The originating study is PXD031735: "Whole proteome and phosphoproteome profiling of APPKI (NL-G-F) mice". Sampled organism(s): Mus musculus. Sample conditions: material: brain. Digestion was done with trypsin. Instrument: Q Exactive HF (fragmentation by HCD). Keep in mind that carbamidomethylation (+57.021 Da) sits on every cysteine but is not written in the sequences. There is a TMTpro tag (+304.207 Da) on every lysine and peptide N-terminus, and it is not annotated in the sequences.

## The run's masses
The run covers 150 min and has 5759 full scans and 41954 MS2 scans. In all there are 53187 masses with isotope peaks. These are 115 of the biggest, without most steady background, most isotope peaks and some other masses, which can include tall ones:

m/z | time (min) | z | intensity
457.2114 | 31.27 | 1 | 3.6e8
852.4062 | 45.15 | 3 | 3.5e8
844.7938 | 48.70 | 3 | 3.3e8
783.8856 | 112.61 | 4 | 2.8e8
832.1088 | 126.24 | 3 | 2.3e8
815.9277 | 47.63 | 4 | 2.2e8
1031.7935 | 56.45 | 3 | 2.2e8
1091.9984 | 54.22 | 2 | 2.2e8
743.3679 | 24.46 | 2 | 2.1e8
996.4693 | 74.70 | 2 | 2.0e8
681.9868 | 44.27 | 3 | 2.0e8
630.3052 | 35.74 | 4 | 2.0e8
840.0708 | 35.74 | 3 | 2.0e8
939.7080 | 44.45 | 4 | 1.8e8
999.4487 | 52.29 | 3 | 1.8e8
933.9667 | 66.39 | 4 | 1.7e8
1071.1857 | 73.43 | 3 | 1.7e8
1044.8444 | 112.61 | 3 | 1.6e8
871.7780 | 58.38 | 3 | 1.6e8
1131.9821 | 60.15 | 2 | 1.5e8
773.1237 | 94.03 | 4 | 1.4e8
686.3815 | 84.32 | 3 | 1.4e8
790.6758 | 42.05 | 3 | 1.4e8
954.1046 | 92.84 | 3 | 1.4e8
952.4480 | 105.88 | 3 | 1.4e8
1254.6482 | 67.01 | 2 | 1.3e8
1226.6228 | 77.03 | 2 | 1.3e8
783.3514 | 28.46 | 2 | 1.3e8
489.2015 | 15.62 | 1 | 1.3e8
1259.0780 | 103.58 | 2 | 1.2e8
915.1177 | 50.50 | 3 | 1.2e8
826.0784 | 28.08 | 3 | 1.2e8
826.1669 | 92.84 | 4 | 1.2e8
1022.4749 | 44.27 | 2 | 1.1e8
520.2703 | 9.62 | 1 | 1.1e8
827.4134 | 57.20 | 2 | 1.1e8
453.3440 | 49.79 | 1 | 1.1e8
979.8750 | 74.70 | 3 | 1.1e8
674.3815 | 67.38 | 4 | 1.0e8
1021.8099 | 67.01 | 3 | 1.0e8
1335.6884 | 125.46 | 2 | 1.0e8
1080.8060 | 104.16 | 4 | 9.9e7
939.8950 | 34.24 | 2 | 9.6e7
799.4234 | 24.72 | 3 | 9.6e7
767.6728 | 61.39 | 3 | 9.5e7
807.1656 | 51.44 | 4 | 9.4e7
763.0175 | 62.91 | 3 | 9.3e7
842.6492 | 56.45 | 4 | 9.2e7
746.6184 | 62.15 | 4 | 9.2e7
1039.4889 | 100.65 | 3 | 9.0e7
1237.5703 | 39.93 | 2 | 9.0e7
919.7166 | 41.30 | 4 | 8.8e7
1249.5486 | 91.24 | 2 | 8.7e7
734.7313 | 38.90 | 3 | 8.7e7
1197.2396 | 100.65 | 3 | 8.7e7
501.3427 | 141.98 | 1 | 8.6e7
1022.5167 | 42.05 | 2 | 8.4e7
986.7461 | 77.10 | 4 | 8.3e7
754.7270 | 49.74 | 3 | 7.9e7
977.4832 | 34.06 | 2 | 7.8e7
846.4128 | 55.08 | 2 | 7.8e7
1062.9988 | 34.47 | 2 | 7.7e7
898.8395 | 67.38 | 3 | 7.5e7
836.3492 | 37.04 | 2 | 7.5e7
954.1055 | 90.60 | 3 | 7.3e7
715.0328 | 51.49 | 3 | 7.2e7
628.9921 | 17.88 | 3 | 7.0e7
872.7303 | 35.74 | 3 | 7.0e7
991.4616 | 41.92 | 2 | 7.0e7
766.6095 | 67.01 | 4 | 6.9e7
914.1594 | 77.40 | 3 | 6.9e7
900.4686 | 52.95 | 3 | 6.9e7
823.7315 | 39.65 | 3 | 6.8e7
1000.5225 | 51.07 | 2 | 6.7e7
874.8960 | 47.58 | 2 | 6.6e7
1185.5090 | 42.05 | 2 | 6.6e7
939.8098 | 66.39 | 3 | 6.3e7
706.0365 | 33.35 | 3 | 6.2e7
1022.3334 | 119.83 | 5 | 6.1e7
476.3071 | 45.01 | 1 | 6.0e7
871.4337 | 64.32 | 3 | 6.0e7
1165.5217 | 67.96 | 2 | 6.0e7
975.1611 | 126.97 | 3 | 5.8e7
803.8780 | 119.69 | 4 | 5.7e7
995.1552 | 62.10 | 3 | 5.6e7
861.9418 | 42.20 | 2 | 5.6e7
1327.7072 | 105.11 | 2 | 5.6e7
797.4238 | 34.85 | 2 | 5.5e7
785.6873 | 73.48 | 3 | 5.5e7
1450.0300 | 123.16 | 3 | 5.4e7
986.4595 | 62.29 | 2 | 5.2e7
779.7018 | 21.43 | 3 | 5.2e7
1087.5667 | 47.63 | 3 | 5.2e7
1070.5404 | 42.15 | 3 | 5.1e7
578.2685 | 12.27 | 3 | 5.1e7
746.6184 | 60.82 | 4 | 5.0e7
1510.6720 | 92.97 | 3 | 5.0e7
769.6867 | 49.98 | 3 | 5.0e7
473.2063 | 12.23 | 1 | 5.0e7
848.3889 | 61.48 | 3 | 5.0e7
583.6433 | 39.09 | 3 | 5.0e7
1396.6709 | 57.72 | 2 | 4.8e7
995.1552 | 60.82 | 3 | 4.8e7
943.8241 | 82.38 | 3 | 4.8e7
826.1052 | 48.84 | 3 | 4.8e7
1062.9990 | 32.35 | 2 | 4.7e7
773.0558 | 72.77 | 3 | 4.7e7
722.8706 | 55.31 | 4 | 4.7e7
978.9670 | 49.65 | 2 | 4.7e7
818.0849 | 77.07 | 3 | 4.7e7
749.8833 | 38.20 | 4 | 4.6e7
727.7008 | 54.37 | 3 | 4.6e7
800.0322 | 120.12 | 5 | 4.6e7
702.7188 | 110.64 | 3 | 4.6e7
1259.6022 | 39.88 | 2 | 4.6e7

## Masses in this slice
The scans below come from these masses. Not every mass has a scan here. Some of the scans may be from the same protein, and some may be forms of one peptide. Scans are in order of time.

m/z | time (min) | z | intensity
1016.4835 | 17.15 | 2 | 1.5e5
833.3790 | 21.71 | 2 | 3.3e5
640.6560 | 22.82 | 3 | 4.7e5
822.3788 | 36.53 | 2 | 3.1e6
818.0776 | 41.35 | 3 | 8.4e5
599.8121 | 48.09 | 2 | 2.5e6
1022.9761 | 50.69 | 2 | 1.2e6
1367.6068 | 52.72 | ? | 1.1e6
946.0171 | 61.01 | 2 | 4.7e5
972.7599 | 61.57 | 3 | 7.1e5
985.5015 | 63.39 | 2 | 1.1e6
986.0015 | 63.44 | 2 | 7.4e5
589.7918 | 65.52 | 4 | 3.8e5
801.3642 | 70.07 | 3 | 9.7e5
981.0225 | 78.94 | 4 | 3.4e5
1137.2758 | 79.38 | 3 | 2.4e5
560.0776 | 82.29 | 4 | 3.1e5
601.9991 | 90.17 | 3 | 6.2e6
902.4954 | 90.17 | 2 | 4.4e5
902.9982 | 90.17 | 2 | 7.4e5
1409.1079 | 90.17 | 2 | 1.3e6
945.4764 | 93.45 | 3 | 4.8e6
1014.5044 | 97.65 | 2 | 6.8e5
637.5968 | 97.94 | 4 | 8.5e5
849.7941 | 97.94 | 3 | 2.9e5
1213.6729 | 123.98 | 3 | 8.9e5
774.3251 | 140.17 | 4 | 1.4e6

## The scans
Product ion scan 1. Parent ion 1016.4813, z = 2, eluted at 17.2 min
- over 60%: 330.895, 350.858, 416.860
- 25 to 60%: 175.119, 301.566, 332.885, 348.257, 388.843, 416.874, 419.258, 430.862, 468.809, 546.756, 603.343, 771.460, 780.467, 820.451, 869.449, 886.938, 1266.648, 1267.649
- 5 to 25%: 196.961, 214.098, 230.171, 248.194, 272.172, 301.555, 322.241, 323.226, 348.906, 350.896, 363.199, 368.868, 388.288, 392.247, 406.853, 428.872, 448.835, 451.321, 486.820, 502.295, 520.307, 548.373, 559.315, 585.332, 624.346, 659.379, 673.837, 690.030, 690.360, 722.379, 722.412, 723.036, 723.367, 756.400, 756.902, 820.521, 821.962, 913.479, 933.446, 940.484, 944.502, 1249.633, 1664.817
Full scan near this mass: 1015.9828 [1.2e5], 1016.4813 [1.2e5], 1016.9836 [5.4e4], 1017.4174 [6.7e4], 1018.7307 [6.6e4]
Proposed peptide: NTT(+79.97)PTGAAPPAGM(+15.99)TSTR isolated at M+1
Assignment confidence: fair
Next best: none in contention
Protein: Microtubule-associated protein 4 (Map4, P27546), if the peptide is right
Annotation:
175.119 y1
363.199 y3
933.446 y9
419.258 b1
520.307 b2
869.449 y9-64
940.484 y10-64
1266.648 y14-64
502.295 b2-18
603.343 b3-98
1267.649 y14-64 M+1

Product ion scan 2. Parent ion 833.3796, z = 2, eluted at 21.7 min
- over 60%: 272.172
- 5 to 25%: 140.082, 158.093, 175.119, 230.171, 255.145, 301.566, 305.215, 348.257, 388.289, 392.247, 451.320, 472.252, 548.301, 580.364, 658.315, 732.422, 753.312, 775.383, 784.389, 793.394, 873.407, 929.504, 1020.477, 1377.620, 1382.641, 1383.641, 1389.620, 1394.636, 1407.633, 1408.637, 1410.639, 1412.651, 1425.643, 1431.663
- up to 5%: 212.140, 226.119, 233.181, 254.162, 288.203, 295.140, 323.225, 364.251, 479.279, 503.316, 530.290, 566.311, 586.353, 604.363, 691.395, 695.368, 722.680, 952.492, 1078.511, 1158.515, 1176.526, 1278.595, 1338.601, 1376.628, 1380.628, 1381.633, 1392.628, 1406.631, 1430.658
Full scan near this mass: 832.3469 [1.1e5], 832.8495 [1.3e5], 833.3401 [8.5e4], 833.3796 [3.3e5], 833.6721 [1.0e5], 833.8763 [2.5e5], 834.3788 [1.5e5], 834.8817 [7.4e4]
Proposed peptide: SSS(+79.97)FSQGEAEPR
Assignment confidence: good
Next best: none in contention
Protein: Striated muscle-specific serine/threonine-protein kinase (Speg, Q62407)
Annotation:
175.119 y1
272.172 y2
472.252 y4
658.315 y6
873.407 y8
1020.477 y9
392.247 b1
479.279 b2
158.093 y1-17
254.162 y2-18
255.145 y2-17
1176.526 y11-98
548.301 b3-98
695.368 b4-98
364.251 a1
784.389 parent-98^2
305.215 tag ion

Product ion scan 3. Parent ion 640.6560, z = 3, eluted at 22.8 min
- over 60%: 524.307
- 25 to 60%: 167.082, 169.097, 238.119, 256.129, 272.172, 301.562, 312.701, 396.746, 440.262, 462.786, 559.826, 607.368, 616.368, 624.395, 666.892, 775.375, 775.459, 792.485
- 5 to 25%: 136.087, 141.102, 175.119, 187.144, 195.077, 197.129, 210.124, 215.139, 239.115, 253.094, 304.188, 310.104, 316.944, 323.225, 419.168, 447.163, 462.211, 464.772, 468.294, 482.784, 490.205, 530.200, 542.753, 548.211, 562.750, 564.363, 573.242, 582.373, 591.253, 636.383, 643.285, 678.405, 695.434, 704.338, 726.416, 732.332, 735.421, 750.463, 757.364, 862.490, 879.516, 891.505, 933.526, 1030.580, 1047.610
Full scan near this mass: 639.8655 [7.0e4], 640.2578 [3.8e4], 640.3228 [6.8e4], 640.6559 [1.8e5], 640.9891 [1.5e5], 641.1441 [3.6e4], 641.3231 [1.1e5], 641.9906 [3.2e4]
Proposed peptide: LSMRSAAS(+79.97)QPQGFR
Assignment confidence: good
Next best: none in contention
Protein: Glypican 5 (Gpc5, H3BJQ8)
Annotation:
175.119 y1
636.383 b3
792.485 b4
396.746 b4^2
879.516 b5
440.262 b5^2
775.459 b4-17
862.490 b5-17
933.526 b6-17

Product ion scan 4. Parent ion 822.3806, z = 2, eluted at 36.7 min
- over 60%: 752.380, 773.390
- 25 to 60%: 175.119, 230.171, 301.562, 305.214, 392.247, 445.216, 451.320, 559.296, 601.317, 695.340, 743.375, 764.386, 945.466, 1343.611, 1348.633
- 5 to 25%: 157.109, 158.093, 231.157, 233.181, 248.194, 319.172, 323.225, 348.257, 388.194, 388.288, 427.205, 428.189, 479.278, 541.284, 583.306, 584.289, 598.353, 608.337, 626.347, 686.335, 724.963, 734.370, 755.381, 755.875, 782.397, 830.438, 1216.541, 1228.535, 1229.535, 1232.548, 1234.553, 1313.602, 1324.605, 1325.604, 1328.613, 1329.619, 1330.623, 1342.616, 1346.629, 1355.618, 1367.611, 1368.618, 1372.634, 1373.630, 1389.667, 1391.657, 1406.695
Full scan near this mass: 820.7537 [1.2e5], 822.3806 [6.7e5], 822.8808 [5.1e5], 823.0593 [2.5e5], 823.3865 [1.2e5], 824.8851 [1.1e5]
Proposed peptide: SSFFGDRGS(+79.97)GSR
Assignment confidence: fair
Next best: SSFFGDRGSGS(+79.97)R, speculative
Localization is not certain.
Protein: ATP-dependent RNA helicase DDX3X (Ddx3x, Q62167)
Annotation for the first candidate:
175.119 y1
319.172 y3
392.247 b1
479.278 b2
626.347 b3
830.438 b5
945.466 b6
157.109 y1-18
158.093 y1-17
388.194 y4-98
445.216 y5-98
601.317 y6-98
608.337 b3-18
686.335 b11-98^2
598.353 a3
773.390 parent-98^2
305.214 tag ion

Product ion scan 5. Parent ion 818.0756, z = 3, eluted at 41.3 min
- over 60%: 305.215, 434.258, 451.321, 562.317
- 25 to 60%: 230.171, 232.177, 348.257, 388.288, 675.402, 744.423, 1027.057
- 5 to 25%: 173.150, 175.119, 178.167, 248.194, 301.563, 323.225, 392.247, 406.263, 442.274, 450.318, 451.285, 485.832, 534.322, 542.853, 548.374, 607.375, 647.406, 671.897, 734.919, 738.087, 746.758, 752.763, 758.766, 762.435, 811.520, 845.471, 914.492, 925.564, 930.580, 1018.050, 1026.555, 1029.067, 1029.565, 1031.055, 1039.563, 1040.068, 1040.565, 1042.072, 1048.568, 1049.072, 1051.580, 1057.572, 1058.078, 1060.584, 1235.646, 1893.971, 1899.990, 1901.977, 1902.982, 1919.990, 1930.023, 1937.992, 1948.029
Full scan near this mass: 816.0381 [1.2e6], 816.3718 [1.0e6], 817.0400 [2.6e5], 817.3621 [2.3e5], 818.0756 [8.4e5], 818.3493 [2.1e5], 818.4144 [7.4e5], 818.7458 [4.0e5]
Proposed peptide: EQLST(+79.97)S(+79.97)EENSKK
Assignment confidence: good
Next best: EQLS(+79.97)TS(+79.97)EENSKK, speculative
Localization is not certain.
Protein: Alpha-S2-casein (CSN1S2, P02663, Bos taurus), a common contaminant
Annotation for the first candidate:
451.321 y1
485.832 y3^2
542.853 y4^2
607.375 y5^2
671.897 y6^2
434.258 b1
562.317 b2
675.402 b3
762.435 b4
744.423 b4-18
845.471 b5-98
406.263 a1
534.322 a2
647.406 a3
305.215 tag ion

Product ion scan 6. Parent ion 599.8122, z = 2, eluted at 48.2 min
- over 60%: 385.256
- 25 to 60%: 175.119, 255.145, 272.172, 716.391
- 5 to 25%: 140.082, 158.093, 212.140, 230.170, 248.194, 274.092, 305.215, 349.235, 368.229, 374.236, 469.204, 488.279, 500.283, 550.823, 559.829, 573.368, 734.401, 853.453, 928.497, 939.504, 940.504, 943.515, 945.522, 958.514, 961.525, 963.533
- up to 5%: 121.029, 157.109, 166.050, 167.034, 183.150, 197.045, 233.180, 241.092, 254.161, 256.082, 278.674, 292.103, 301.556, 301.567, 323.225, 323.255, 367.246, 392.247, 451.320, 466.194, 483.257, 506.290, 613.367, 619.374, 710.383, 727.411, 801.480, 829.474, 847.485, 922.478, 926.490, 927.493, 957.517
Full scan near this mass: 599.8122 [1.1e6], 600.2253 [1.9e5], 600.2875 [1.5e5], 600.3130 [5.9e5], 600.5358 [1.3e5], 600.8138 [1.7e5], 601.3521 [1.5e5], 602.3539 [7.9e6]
Proposed peptide: S(+79.97)NIDIPR
Assignment confidence: firm
Next best: none in contention
Protein: Membrane-associated phosphatidylinositol transfer protein 2 (Pitpnm2, Q6ZPQ6)
Annotation:
175.119 y1
272.172 y2
385.256 y3
500.283 y4
613.367 y5
727.411 y6
157.109 y1-18
158.093 y1-17
254.161 y2-18
255.145 y2-17
367.246 y3-18
368.229 y3-17
483.257 y4-17
710.383 y6-17
488.279 b2-98
716.391 b4-98
829.474 b5-98
550.823 parent-98^2
305.215 tag ion

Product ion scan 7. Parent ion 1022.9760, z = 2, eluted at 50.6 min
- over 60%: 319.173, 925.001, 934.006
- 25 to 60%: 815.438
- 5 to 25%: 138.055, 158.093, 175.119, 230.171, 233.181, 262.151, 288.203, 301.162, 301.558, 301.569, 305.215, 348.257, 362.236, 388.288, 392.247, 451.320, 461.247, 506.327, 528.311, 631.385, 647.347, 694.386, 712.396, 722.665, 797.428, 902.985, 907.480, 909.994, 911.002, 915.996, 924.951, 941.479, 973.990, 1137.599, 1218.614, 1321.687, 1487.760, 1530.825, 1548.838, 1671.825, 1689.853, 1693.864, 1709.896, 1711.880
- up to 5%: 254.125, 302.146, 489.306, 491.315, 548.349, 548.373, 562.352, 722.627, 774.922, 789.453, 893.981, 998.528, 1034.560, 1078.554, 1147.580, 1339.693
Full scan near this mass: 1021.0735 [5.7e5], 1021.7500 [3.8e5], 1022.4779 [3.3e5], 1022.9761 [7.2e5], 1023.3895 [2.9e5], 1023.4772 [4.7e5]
Proposed peptide: GPS(+79.97)PSPVGS(+79.97)PASVAQSR
Assignment confidence: firm
Next best: none in contention
Protein: AT-rich interactive domain-containing protein 1A (Arid1a, A2BH40)
Annotation:
175.119 y1
262.151 y2
461.247 y4
647.347 y6
815.438 y8
362.236 b1
158.093 y1-17
797.428 y8-18
941.479 y10-98
1137.599 y12-98
1321.687 y14-98
528.311 b3-98
712.396 b5-98
973.990 parent-98^2
305.215 tag ion

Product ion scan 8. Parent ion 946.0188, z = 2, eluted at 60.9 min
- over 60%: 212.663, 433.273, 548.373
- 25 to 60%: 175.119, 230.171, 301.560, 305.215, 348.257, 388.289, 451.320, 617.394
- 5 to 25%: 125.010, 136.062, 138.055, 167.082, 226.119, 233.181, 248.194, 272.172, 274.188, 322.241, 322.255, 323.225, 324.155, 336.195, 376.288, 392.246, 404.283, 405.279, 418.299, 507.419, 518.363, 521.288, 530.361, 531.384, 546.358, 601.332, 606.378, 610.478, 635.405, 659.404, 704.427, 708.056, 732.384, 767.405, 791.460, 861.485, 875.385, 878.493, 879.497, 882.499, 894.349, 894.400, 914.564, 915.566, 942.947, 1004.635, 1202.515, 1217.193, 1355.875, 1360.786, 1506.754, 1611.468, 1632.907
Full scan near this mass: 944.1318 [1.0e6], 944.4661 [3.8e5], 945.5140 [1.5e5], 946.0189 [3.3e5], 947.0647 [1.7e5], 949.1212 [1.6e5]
Proposed peptide: QIASSSPS(+79.97)LSPK isolated at M+1
Assignment confidence: tentative
Next best: QIASSSPSLS(+79.97)PK isolated at M+1, tentative; QIASSS(+79.97)PSLSPK isolated at M+1, speculative
Localization is not certain.
Protein: Protein TANC1 (Tanc1, Q0VGY8)
Annotation for the first candidate:
451.320 y1
548.373 y2
635.405 y3
433.273 b1
546.358 b2
617.394 b3
704.427 b4
791.460 b5
878.493 b6
530.361 y2-18
914.564 y6-98
405.279 a1
518.363 a2
305.215 tag ion
879.497 b6 M+1
915.566 y6-98 M+1

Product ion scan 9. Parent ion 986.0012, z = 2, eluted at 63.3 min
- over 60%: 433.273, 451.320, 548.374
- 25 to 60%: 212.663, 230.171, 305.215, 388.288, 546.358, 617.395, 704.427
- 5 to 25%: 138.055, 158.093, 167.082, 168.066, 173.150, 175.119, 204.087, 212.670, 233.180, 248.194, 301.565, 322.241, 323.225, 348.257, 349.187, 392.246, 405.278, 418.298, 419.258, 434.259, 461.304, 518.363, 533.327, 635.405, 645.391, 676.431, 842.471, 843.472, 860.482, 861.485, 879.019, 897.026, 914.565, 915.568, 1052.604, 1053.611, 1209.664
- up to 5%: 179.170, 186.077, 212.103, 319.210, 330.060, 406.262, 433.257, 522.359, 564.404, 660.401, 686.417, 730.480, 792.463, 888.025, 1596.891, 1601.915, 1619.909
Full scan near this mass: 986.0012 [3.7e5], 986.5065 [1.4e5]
Proposed peptide: QIASSS(+79.97)PS(+79.97)LSPK isolated at M+1
Assignment confidence: speculative
Next best: QIASS(+79.97)SPS(+79.97)LSPK isolated at M+1, speculative; QIASSS(+79.97)PSLS(+79.97)PK isolated at M+1, speculative; QIASS(+79.97)SPSLS(+79.97)PK isolated at M+1, speculative
Localization is not certain.
Protein: Protein TANC1 (Tanc1, Q0VGY8)
Annotation for the first candidate:
451.320 y1
548.374 y2
635.405 y3
433.273 b1
546.358 b2
617.395 b3
704.427 b4
730.480 y4-18
914.565 y6-98
686.417 b4-18
860.482 b6-98
405.278 a1
518.363 a2
676.431 a4
305.215 tag ion
861.485 b6-98 M+1
915.568 y6-98 M+1

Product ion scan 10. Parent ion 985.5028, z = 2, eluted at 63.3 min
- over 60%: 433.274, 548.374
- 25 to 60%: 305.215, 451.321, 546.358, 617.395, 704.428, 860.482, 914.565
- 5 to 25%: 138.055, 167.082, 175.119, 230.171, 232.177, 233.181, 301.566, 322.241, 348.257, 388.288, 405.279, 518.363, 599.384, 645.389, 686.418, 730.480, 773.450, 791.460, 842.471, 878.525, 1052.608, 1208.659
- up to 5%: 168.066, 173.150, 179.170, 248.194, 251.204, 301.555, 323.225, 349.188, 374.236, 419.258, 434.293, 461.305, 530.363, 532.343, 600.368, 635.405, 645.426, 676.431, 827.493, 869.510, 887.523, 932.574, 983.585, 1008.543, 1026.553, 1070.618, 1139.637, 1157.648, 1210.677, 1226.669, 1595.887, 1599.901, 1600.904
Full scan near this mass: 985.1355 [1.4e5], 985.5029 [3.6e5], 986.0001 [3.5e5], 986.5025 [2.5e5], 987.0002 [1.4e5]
Proposed peptide: QIASSS(+79.97)PSLS(+79.97)PK
Assignment confidence: good
Next best: none in contention
Protein: Protein TANC1 (Tanc1, Q0VGY8)
Annotation:
451.321 y1
548.374 y2
433.274 b1
546.358 b2
617.395 b3
704.428 b4
791.460 b5
434.293 y1-17
530.363 y2-18
730.480 y4-98
914.565 y6-98
599.384 b3-18
600.368 b3-17
686.418 b4-18
773.450 b5-18
860.482 b6-98
1157.648 b9-98
405.279 a1
518.363 a2
676.431 a4
305.215 tag ion

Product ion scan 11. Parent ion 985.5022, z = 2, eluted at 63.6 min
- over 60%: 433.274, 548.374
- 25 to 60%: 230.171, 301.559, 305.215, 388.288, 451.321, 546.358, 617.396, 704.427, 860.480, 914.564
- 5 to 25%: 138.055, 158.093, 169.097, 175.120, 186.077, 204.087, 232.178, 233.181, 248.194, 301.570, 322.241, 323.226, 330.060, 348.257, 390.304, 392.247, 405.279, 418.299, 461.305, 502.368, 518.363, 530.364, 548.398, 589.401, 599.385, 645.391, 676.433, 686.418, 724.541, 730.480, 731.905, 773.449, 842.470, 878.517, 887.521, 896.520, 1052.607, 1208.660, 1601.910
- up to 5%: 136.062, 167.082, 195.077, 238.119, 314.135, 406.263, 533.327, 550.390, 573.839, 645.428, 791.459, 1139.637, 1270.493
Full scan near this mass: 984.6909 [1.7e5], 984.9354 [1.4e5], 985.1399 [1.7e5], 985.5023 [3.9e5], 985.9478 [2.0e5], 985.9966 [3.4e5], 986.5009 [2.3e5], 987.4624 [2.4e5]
The same precursor as scan 10 and at about the same time. The peaks in common include scan 10's b1, b2, b3, b4, b5, y1 and y2.
Proposed peptide: QIASSS(+79.97)PSLS(+79.97)PK
Assignment confidence: good
Next best: none in contention
Protein: Protein TANC1 (Tanc1, Q0VGY8)
Annotation:
451.321 y1
548.374 y2
433.274 b1
546.358 b2
617.396 b3
704.427 b4
791.459 b5
530.364 y2-18
730.480 y4-98
914.564 y6-98
599.385 b3-18
686.418 b4-18
773.449 b5-18
860.480 b6-98
405.279 a1
518.363 a2
589.401 a3
676.433 a4
305.215 tag ion

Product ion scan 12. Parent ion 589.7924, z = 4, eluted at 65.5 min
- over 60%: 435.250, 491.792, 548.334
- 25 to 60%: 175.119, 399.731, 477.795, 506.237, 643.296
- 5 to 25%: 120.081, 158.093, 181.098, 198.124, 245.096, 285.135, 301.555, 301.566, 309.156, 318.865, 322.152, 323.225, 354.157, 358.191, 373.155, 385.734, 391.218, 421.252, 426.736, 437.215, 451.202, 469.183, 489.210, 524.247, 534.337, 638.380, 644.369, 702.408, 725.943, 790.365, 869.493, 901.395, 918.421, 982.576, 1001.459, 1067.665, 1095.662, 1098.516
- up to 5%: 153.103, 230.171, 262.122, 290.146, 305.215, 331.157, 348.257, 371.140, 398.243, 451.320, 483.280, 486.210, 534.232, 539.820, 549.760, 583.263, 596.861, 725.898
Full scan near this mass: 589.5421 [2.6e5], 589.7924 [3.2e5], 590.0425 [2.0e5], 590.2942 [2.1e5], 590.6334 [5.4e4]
Proposed peptide: REAHAILPM(+15.99)QFHS(+79.97)FDR isolated at M+1
Assignment confidence: firm
Next best: none in contention
Protein: Neurobeachin (Nbea, Q9EPN1)
Annotation:
175.119 y1
290.146 y2
437.215 y3
371.140 y5^2
399.731 b4^2
869.493 b5
435.250 b5^2
982.576 b6
491.792 b6^2
1095.662 b7
548.334 b7^2
596.861 b8^2
398.243 b8^3
158.093 y1-17
506.237 y4-98
643.296 y5-98
322.152 y5-98^2
790.365 y6-98
918.421 y7-98
644.369 b3-17
391.218 b4-17^2
426.736 b5-17^2
483.280 b6-17^2
539.820 b7-17^2
725.898 b10-17^2
1067.665 a7
245.096 int(PM(+15.99))
285.135 int(FH)
373.155 int(PM(+15.99)Q)
120.081 imm F
305.215 tag ion

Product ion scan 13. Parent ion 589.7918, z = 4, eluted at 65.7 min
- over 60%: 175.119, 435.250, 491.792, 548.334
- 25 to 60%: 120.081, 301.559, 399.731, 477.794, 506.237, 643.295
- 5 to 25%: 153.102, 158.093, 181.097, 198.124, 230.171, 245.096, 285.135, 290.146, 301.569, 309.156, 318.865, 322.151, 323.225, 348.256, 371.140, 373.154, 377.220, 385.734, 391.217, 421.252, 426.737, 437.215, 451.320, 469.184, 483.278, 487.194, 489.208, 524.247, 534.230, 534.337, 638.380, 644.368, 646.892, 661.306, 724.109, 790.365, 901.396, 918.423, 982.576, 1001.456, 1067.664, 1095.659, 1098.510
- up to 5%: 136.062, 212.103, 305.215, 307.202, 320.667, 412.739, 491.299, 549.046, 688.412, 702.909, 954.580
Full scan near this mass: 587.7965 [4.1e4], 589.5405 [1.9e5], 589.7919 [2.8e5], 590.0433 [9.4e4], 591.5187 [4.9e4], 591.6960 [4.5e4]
Proposed peptide: REAHAILPM(+15.99)QFHS(+79.97)FDR isolated at M+1
Assignment confidence: firm
Next best: none in contention
Protein: Neurobeachin (Nbea, Q9EPN1)
Annotation:
175.119 y1
290.146 y2
437.215 y3
371.140 y5^2
399.731 b4^2
435.250 b5^2
982.576 b6
491.792 b6^2
1095.659 b7
548.334 b7^2
158.093 y1-17
506.237 y4-98
643.295 y5-98
322.151 y5-98^2
790.365 y6-98
918.423 y7-98
644.368 b3-17
391.217 b4-17^2
426.737 b5-17^2
483.278 b6-17^2
954.580 a6
1067.664 a7
245.096 int(PM(+15.99))
285.135 int(FH)
373.154 int(PM(+15.99)Q)
120.081 imm F
305.215 tag ion

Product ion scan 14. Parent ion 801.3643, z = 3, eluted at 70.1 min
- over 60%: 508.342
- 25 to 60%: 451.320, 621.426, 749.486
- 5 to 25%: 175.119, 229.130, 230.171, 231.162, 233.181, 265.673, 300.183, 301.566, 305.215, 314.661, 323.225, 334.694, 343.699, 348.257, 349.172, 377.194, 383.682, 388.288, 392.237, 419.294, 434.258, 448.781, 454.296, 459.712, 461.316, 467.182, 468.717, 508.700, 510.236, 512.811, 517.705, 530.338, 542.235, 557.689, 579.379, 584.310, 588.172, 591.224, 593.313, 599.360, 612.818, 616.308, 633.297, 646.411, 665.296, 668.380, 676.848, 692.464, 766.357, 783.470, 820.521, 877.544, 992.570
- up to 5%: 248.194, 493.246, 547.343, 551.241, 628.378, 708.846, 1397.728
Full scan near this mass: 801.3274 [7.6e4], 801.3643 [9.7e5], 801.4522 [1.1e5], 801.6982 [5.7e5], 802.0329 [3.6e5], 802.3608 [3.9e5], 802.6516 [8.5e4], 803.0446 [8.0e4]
Proposed peptide: RS(+79.97)S(+79.97)S(+79.97)STM(+15.99)LDGAGALGK
Assignment confidence: speculative
Next best: RS(+79.97)S(+79.97)SS(+79.97)TM(+15.99)LDGAGALGK, speculative; RS(+79.97)S(+79.97)SST(+79.97)M(+15.99)LDGAGALGK, speculative
Localization is not certain.
Protein: Membrane-associated phosphatidylinositol transfer protein 2 (Pitpnm2, Q6ZPQ6)
Annotation for the first candidate:
451.320 y1
508.342 y2
621.426 y3
692.464 y4
749.486 y5
820.521 y6
877.544 y7
992.570 y8
461.316 b1
231.162 b1^2
314.661 b2^2
530.338 b2-98
265.673 b2-98^2
349.172 b3-98^2
305.215 tag ion

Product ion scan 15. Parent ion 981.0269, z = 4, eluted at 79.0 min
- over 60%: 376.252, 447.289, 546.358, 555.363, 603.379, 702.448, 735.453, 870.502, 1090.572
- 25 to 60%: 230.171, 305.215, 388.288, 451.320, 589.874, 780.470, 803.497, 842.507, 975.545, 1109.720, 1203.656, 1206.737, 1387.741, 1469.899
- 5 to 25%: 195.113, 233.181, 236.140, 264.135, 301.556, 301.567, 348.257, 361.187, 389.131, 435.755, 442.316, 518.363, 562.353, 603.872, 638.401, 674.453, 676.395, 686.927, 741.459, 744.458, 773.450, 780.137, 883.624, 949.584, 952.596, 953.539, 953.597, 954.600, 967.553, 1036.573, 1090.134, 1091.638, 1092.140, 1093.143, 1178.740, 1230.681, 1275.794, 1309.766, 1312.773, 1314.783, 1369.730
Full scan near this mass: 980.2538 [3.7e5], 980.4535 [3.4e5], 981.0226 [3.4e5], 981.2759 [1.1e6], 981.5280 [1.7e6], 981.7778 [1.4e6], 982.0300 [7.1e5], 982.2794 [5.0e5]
Proposed peptide: AAVGVTGNDITT(+79.97)PPNKEPPPS(+79.97)PEKK
Assignment confidence: fair
Next best: AAVGVTGNDIT(+79.97)TPPNKEPPPS(+79.97)PEKK, speculative
Localization is not certain.
Protein: Microtubule-associated protein 4 (Map4, P27546)
Annotation for the first candidate:
451.320 y1
883.624 y2
442.316 y2^2
1109.720 y4
555.363 y4^2
376.252 b1
447.289 b2
546.358 b3
603.379 b4
702.448 b5
803.497 b6
1178.740 y5-98
589.874 y5-98^2
1275.794 y6-98
638.401 y6-98^2
686.927 y7-98^2
1469.899 y8-98
735.453 y8-98^2
842.507 b7-18
348.257 a1
518.363 a3
674.453 a5
195.113 int(PP)
562.353 int(KE)
676.395 int(NKE)
741.459 int(PPNK)
773.450 int(PNKE)
870.502 int(PPNKE)
967.553 int(PPNKEP)
305.215 tag ion

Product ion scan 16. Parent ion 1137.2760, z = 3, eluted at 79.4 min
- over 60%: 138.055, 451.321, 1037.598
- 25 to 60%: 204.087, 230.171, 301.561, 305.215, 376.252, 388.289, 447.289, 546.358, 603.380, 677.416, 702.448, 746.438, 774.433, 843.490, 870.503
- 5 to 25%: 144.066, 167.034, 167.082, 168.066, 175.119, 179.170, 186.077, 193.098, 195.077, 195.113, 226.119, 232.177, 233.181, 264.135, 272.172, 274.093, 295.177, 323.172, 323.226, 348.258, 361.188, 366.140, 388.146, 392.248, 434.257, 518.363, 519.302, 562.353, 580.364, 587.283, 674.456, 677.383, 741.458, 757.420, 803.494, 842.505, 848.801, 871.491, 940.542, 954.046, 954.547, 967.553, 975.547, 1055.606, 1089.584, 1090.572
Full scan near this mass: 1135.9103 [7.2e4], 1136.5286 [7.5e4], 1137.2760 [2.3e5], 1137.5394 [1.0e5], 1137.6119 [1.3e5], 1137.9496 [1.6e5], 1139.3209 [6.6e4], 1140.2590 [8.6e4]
Proposed peptide: AAVGVTGNDITTPPNKEPPPS(+79.97)PEK isolated at M+1
Assignment confidence: firm
Next best: none in contention
Protein: Microtubule-associated protein 4 (Map4, P27546)
Annotation:
451.321 y1
580.364 y2
677.416 y3
376.252 b1
447.289 b2
546.358 b3
603.380 b4
702.448 b5
803.494 b6
1089.584 b9
562.353 y2-18
746.438 y4-98
843.490 y5-98
940.542 y6-98
1037.598 y7-98
519.302 y7-98^2
954.046 y12-98^2
842.505 b7-18
348.258 a1
518.363 a3
674.456 a5
195.113 int(PP)
388.146 int(TGND)
741.458 int(PPNK)
870.503 int(PPNKE)
967.553 int(PPNKEP)
305.215 tag ion
954.547 y12-98^2 M+1

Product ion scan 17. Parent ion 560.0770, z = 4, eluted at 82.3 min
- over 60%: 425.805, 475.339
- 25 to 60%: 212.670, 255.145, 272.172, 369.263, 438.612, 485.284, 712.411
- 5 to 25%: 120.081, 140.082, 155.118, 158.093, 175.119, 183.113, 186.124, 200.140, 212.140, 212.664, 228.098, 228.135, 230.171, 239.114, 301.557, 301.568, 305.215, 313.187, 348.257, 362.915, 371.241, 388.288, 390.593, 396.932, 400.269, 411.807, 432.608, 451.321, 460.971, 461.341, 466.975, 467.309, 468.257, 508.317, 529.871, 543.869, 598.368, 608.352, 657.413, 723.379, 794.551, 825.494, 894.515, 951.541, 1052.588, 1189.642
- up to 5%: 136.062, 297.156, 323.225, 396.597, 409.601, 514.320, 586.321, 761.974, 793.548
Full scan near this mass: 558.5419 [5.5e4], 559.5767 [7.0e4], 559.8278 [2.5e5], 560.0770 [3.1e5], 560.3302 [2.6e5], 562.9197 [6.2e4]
Proposed peptide: KLVHTGS(+79.97)LNINVPR isolated at M+1
Assignment confidence: firm
Next best: none in contention
Protein: 3',5'-cyclic-AMP phosphodiesterase 4A (Pde4a, O89084)
Annotation:
175.119 y1
272.172 y2
371.241 y3
186.124 y3^2
485.284 y4
598.368 y5
712.411 y6
825.494 y7
369.263 b1^2
425.805 b2^2
475.339 b3^2
543.869 b4^2
362.915 b4^3
396.597 b5^3
158.093 y1-17
255.145 y2-17
468.257 y4-17
894.515 y8-98
951.541 y9-98
1052.588 y10-98
1189.642 y11-98
657.413 b7-98^2
200.140 int(LN-28)
228.135 int(LN)
239.114 int(HT)
305.215 tag ion
396.932 b5^3 M+1

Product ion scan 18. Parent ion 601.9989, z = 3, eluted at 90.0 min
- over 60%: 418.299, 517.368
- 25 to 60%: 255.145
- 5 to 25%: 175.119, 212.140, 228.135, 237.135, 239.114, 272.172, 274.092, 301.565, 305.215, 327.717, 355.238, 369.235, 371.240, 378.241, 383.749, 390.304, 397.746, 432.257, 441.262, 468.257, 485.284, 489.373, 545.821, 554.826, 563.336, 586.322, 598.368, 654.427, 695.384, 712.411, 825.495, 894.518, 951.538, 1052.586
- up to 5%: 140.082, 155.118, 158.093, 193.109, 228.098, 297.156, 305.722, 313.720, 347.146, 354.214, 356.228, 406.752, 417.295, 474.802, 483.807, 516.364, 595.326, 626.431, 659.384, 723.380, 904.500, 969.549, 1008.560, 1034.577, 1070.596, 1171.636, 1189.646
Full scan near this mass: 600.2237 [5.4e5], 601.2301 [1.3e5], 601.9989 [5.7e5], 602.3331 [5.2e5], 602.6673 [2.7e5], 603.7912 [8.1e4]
Proposed peptide: LVHTGS(+79.97)LNINVPR
Assignment confidence: good
Next best: LVHT(+79.97)GSLNINVPR, speculative
Localization is not certain.
Protein: 3',5'-cyclic-AMP phosphodiesterase 4A (Pde4a, O89084)
Annotation for the first candidate:
175.119 y1
272.172 y2
371.240 y3
485.284 y4
598.368 y5
712.411 y6
825.495 y7
418.299 b1
517.368 b2
654.427 b3
327.717 b3^2
378.241 b4^2
406.752 b5^2
158.093 y1-17
255.145 y2-17
354.214 y3-17
468.257 y4-17
695.384 y6-17
894.518 y8-98
951.538 y9-98
1052.586 y10-98
1189.646 y11-98
595.326 y11-98^2
369.235 b4-18^2
397.746 b5-18^2
441.262 b6-98^2
554.826 b8-98^2
390.304 a1
489.373 a2
626.431 a3
228.135 int(LN)
237.135 int(VH)
239.114 int(HT)
305.215 tag ion

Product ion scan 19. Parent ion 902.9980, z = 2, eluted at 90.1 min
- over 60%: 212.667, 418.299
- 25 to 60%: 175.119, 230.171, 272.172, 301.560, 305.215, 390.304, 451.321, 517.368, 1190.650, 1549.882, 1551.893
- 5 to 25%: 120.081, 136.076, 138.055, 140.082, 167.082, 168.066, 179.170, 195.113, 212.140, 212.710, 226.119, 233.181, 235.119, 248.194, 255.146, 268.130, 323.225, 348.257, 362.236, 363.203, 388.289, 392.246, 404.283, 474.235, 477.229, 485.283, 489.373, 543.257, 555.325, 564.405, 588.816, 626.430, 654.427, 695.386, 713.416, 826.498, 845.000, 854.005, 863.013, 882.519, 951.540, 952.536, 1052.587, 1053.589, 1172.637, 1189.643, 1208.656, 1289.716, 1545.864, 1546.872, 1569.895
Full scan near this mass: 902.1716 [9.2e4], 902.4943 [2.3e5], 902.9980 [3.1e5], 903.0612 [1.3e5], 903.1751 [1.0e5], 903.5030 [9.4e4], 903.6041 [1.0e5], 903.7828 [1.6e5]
Proposed peptide: LVHTGS(+79.97)LNINVPR isolated at M+1
Assignment confidence: fair
Next best: LVHT(+79.97)GSLNINVPR isolated at M+1, speculative
Localization is not certain.
Protein: 3',5'-cyclic-AMP phosphodiesterase 4A (Pde4a, O89084)
Annotation for the first candidate:
175.119 y1
272.172 y2
485.283 y4
418.299 b1
517.368 b2
654.427 b3
255.146 y2-17
695.386 y6-17
951.540 y9-98
1052.587 y10-98
1189.643 y11-98
390.304 a1
489.373 a2
626.430 a3
305.215 tag ion
952.536 y9-98 M+1
1053.589 y10-98 M+1
1190.650 y11-98 M+1

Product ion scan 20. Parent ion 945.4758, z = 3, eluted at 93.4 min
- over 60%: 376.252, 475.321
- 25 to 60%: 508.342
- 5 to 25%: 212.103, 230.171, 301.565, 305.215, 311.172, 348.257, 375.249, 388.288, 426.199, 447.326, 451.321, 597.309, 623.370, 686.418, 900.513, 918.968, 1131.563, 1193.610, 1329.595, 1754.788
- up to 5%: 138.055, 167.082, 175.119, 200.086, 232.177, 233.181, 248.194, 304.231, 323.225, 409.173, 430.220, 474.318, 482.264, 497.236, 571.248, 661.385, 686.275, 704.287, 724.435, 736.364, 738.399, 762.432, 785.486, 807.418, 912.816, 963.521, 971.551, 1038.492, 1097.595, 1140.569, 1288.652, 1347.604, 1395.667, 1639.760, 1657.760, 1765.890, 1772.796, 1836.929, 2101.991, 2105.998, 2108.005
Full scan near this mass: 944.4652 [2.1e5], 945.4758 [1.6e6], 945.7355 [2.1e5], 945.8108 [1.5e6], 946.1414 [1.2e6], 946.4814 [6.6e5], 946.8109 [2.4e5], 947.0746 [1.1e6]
Proposed peptide: AVPNVDAGSIISDTERS(+79.97)DDGK
Assignment confidence: firm
Next best: none in contention
Protein: Neurobeachin (Nbea, Q9EPN1)
Annotation:
451.321 y1
508.342 y2
623.370 y3
738.399 y4
376.252 b1
475.321 b2
686.418 b4
785.486 b5
900.513 b6
971.551 b7
807.418 y5-98
963.521 y6-98
482.264 y6-98^2
1193.610 y8-98
597.309 y8-98^2
1395.667 y10-98
1765.890 y14-98
1836.929 y15-98
918.968 y15-98^2
1131.563 y19-98^2
1097.595 b9-18
348.257 a1
447.326 a2
912.816 parent-98^3
212.103 int(PN)
311.172 int(VPN)
426.199 int(PNVD)
497.236 int(PNVDA)
305.215 tag ion

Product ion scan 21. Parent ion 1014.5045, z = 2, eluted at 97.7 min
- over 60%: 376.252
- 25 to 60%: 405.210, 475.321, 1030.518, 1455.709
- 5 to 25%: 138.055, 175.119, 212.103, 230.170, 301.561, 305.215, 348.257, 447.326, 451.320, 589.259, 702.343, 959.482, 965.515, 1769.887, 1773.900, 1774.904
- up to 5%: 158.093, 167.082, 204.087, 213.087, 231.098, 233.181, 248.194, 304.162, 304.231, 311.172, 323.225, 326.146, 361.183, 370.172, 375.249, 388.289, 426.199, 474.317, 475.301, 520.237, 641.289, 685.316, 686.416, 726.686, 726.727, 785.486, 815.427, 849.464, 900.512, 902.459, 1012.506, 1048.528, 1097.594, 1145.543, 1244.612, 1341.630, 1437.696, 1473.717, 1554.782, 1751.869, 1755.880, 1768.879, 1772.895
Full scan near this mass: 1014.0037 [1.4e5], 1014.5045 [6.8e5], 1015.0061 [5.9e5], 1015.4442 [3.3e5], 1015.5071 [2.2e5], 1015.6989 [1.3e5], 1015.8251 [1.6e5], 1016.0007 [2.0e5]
Relative to scan 20, the neutral mass is about 806.41 Da lighter. Recurring here: scan 20's b1, b2, b4, b5 and b6.
Proposed peptide: AVPNVDAGSIIS(+79.97)DTER
Assignment confidence: firm
Next best: none in contention
Protein: Neurobeachin (Nbea, Q9EPN1)
Annotation:
175.119 y1
304.162 y2
405.210 y3
520.237 y4
376.252 b1
475.321 b2
686.416 b4
785.486 b5
900.512 b6
158.093 y1-17
589.259 y5-98
702.343 y6-98
815.427 y7-98
902.459 y8-98
959.482 y9-98
1030.518 y10-98
1145.543 y11-98
1244.612 y12-98
1455.709 y14-98
1554.782 y15-98
1097.594 b9-18
348.257 a1
447.326 a2
965.515 parent-98^2
212.103 int(PN)
213.087 int(TE-18)
231.098 int(TE)
311.172 int(VPN)
426.199 int(PNVD)
305.215 tag ion

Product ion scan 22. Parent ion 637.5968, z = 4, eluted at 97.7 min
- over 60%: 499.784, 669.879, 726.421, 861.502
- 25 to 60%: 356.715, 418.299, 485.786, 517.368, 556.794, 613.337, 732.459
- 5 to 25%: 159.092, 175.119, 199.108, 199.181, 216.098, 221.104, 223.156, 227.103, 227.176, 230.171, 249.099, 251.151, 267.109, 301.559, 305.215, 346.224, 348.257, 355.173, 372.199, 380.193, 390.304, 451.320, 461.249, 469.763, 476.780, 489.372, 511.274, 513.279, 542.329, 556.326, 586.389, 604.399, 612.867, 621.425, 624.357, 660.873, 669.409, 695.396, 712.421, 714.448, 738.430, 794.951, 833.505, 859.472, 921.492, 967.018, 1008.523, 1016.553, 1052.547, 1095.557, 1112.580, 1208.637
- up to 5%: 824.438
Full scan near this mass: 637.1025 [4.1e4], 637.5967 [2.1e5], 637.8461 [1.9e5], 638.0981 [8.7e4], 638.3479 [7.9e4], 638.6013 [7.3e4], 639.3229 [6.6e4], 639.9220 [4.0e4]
Proposed peptide: LVSQEHLLLSSPEALRQS(+79.97)R
Assignment confidence: firm
Next best: none in contention
Protein: Protein shisa-7 (Shisa7, Q8C3Q5)
Annotation:
175.119 y1
418.299 b1
517.368 b2
604.399 b3
732.459 b4
861.502 b5
499.784 b6^2
556.326 b7^2
612.867 b8^2
669.409 b9^2
372.199 y3-98
712.421 y6-98
356.715 y6-98^2
469.763 y8-98^2
513.279 y9-98^2
1112.580 y10-98
556.794 y10-98^2
613.337 y11-98^2
669.879 y12-98^2
726.421 y13-98^2
794.951 y14-98^2
859.472 y15-98^2
967.018 y17-98^2
1016.553 y18-98^2
586.389 b3-18
714.448 b4-18
390.304 a1
489.372 a2
833.505 a5
199.108 int(PE-28)
199.181 int(LL-28)
216.098 int(SQ)
223.156 int(HL-28)
227.103 int(PE)
227.176 int(LL)
249.099 int(EH-18)
251.151 int(HL)
267.109 int(EH)
380.193 int(EHL)
305.215 tag ion

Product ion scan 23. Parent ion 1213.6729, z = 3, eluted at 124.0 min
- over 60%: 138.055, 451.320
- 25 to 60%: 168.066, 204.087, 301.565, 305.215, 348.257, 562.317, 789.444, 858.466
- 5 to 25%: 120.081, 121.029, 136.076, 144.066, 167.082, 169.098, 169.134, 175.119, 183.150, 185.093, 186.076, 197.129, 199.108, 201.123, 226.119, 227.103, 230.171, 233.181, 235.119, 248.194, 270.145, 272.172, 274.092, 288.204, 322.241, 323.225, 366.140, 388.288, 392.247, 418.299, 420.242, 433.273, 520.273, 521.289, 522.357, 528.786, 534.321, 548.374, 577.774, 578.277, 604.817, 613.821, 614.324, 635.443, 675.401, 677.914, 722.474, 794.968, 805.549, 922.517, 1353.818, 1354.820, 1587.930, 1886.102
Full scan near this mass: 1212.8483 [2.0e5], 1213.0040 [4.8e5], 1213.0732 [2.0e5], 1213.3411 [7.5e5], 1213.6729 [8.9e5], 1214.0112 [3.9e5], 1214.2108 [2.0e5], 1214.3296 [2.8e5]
Proposed peptide: QEINS(+79.97)PTSTVVVIPSIPHPSLNHGLLAK isolated at M+2
Assignment confidence: good
Next best: none in contention
Protein: Neurobeachin (Nbea, Q9EPN1)
Annotation:
451.320 y1
522.357 y2
635.443 y3
805.549 y5
1353.818 y10
1587.930 y12
433.273 b1
562.317 b2
675.401 b3
789.444 b4
858.466 b5-98
534.321 a2
305.215 tag ion
1354.820 y10 M+1

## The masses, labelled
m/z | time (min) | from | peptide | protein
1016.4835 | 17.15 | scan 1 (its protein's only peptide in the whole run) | NTT(+79.97)PTGAAPPAGM(+15.99)TSTR isolated at M+1 (uncertain) | Map4, if the peptide is right (rests on one peptide)
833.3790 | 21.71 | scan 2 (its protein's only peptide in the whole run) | SSS(+79.97)FSQGEAEPR | Speg (rests on one peptide)
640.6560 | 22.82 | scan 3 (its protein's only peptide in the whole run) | LSMRSAAS(+79.97)QPQGFR | Gpc5 (rests on one peptide)
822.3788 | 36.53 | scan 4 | SSFFGDRGS(+79.97)GSR (site uncertain) | Ddx3x
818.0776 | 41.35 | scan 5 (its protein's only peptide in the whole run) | EQLST(+79.97)S(+79.97)EENSKK (site uncertain) | CSN1S2 of Bos taurus, a contaminant (rests on one peptide)
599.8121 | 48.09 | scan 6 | S(+79.97)NIDIPR | Pitpnm2
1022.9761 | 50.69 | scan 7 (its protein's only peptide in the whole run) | GPS(+79.97)PSPVGS(+79.97)PASVAQSR | Arid1a (rests on one peptide)
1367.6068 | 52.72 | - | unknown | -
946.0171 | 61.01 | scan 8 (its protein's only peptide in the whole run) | QIASSSPS(+79.97)LSPK isolated at M+1 (site uncertain) | Tanc1 (rests on one peptide)
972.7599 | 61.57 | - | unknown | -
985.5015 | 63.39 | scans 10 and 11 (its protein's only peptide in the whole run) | QIASSS(+79.97)PSLS(+79.97)PK | Tanc1 (rests on one peptide)
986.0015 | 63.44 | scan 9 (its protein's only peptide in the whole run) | QIASSS(+79.97)PS(+79.97)LSPK isolated at M+1 (site uncertain) | Tanc1 (rests on one peptide)
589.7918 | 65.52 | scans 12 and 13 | REAHAILPM(+15.99)QFHS(+79.97)FDR isolated at M+1 | Nbea
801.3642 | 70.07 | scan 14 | RS(+79.97)S(+79.97)S(+79.97)STM(+15.99)LDGAGALGK (site uncertain) | Pitpnm2
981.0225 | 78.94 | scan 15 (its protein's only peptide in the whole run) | AAVGVTGNDITT(+79.97)PPNKEPPPS(+79.97)PEKK (site uncertain) | Map4 (rests on one peptide)
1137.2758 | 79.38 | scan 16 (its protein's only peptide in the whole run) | AAVGVTGNDITTPPNKEPPPS(+79.97)PEK isolated at M+1 | Map4 (rests on one peptide)
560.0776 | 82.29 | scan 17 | KLVHTGS(+79.97)LNINVPR isolated at M+1 | Pde4a
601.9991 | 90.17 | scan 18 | LVHTGS(+79.97)LNINVPR (site uncertain) | Pde4a
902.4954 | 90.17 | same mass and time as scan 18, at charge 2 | LVHTGS(+79.97)LNINVPR (site uncertain) | Pde4a
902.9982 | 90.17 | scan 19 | LVHTGS(+79.97)LNINVPR isolated at M+1 (site uncertain) | Pde4a
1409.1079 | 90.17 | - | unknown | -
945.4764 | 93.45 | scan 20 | AVPNVDAGSIISDTERS(+79.97)DDGK | Nbea
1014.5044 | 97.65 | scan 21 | AVPNVDAGSIIS(+79.97)DTER | Nbea
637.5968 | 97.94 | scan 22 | LVSQEHLLLSSPEALRQS(+79.97)R | Shisa7
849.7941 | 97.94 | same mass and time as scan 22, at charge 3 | LVSQEHLLLSSPEALRQS(+79.97)R | Shisa7
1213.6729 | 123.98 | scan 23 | QEINS(+79.97)PTSTVVVIPSIPHPSLNHGLLAK isolated at M+2 | Nbea
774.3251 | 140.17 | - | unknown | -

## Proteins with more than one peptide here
- Scans 6 and 14: 2 peptides of Membrane-associated phosphatidylinositol transfer protein 2 (Pitpnm2, Q6ZPQ6). These scans cover residues 630-636 and 685-700 of its 1335 residues.
- Scans 12, 13, 20, 21 and 23: 4 peptides of Neurobeachin (Nbea, Q9EPN1). These scans cover residues 1241-1261, 1592-1619 and 1764-1779 of its 2936 residues.
- Scans 15 and 16: 2 peptides of Microtubule-associated protein 4 (Map4, P27546). These scans cover residues 647-671 of its 1125 residues. Scan 1 may belong here too.
- Scans 17, 18 and 19: 2 peptides of 3',5'-cyclic-AMP phosphodiesterase 4A (Pde4a, O89084). These scans cover residues 327-340 of its 844 residues.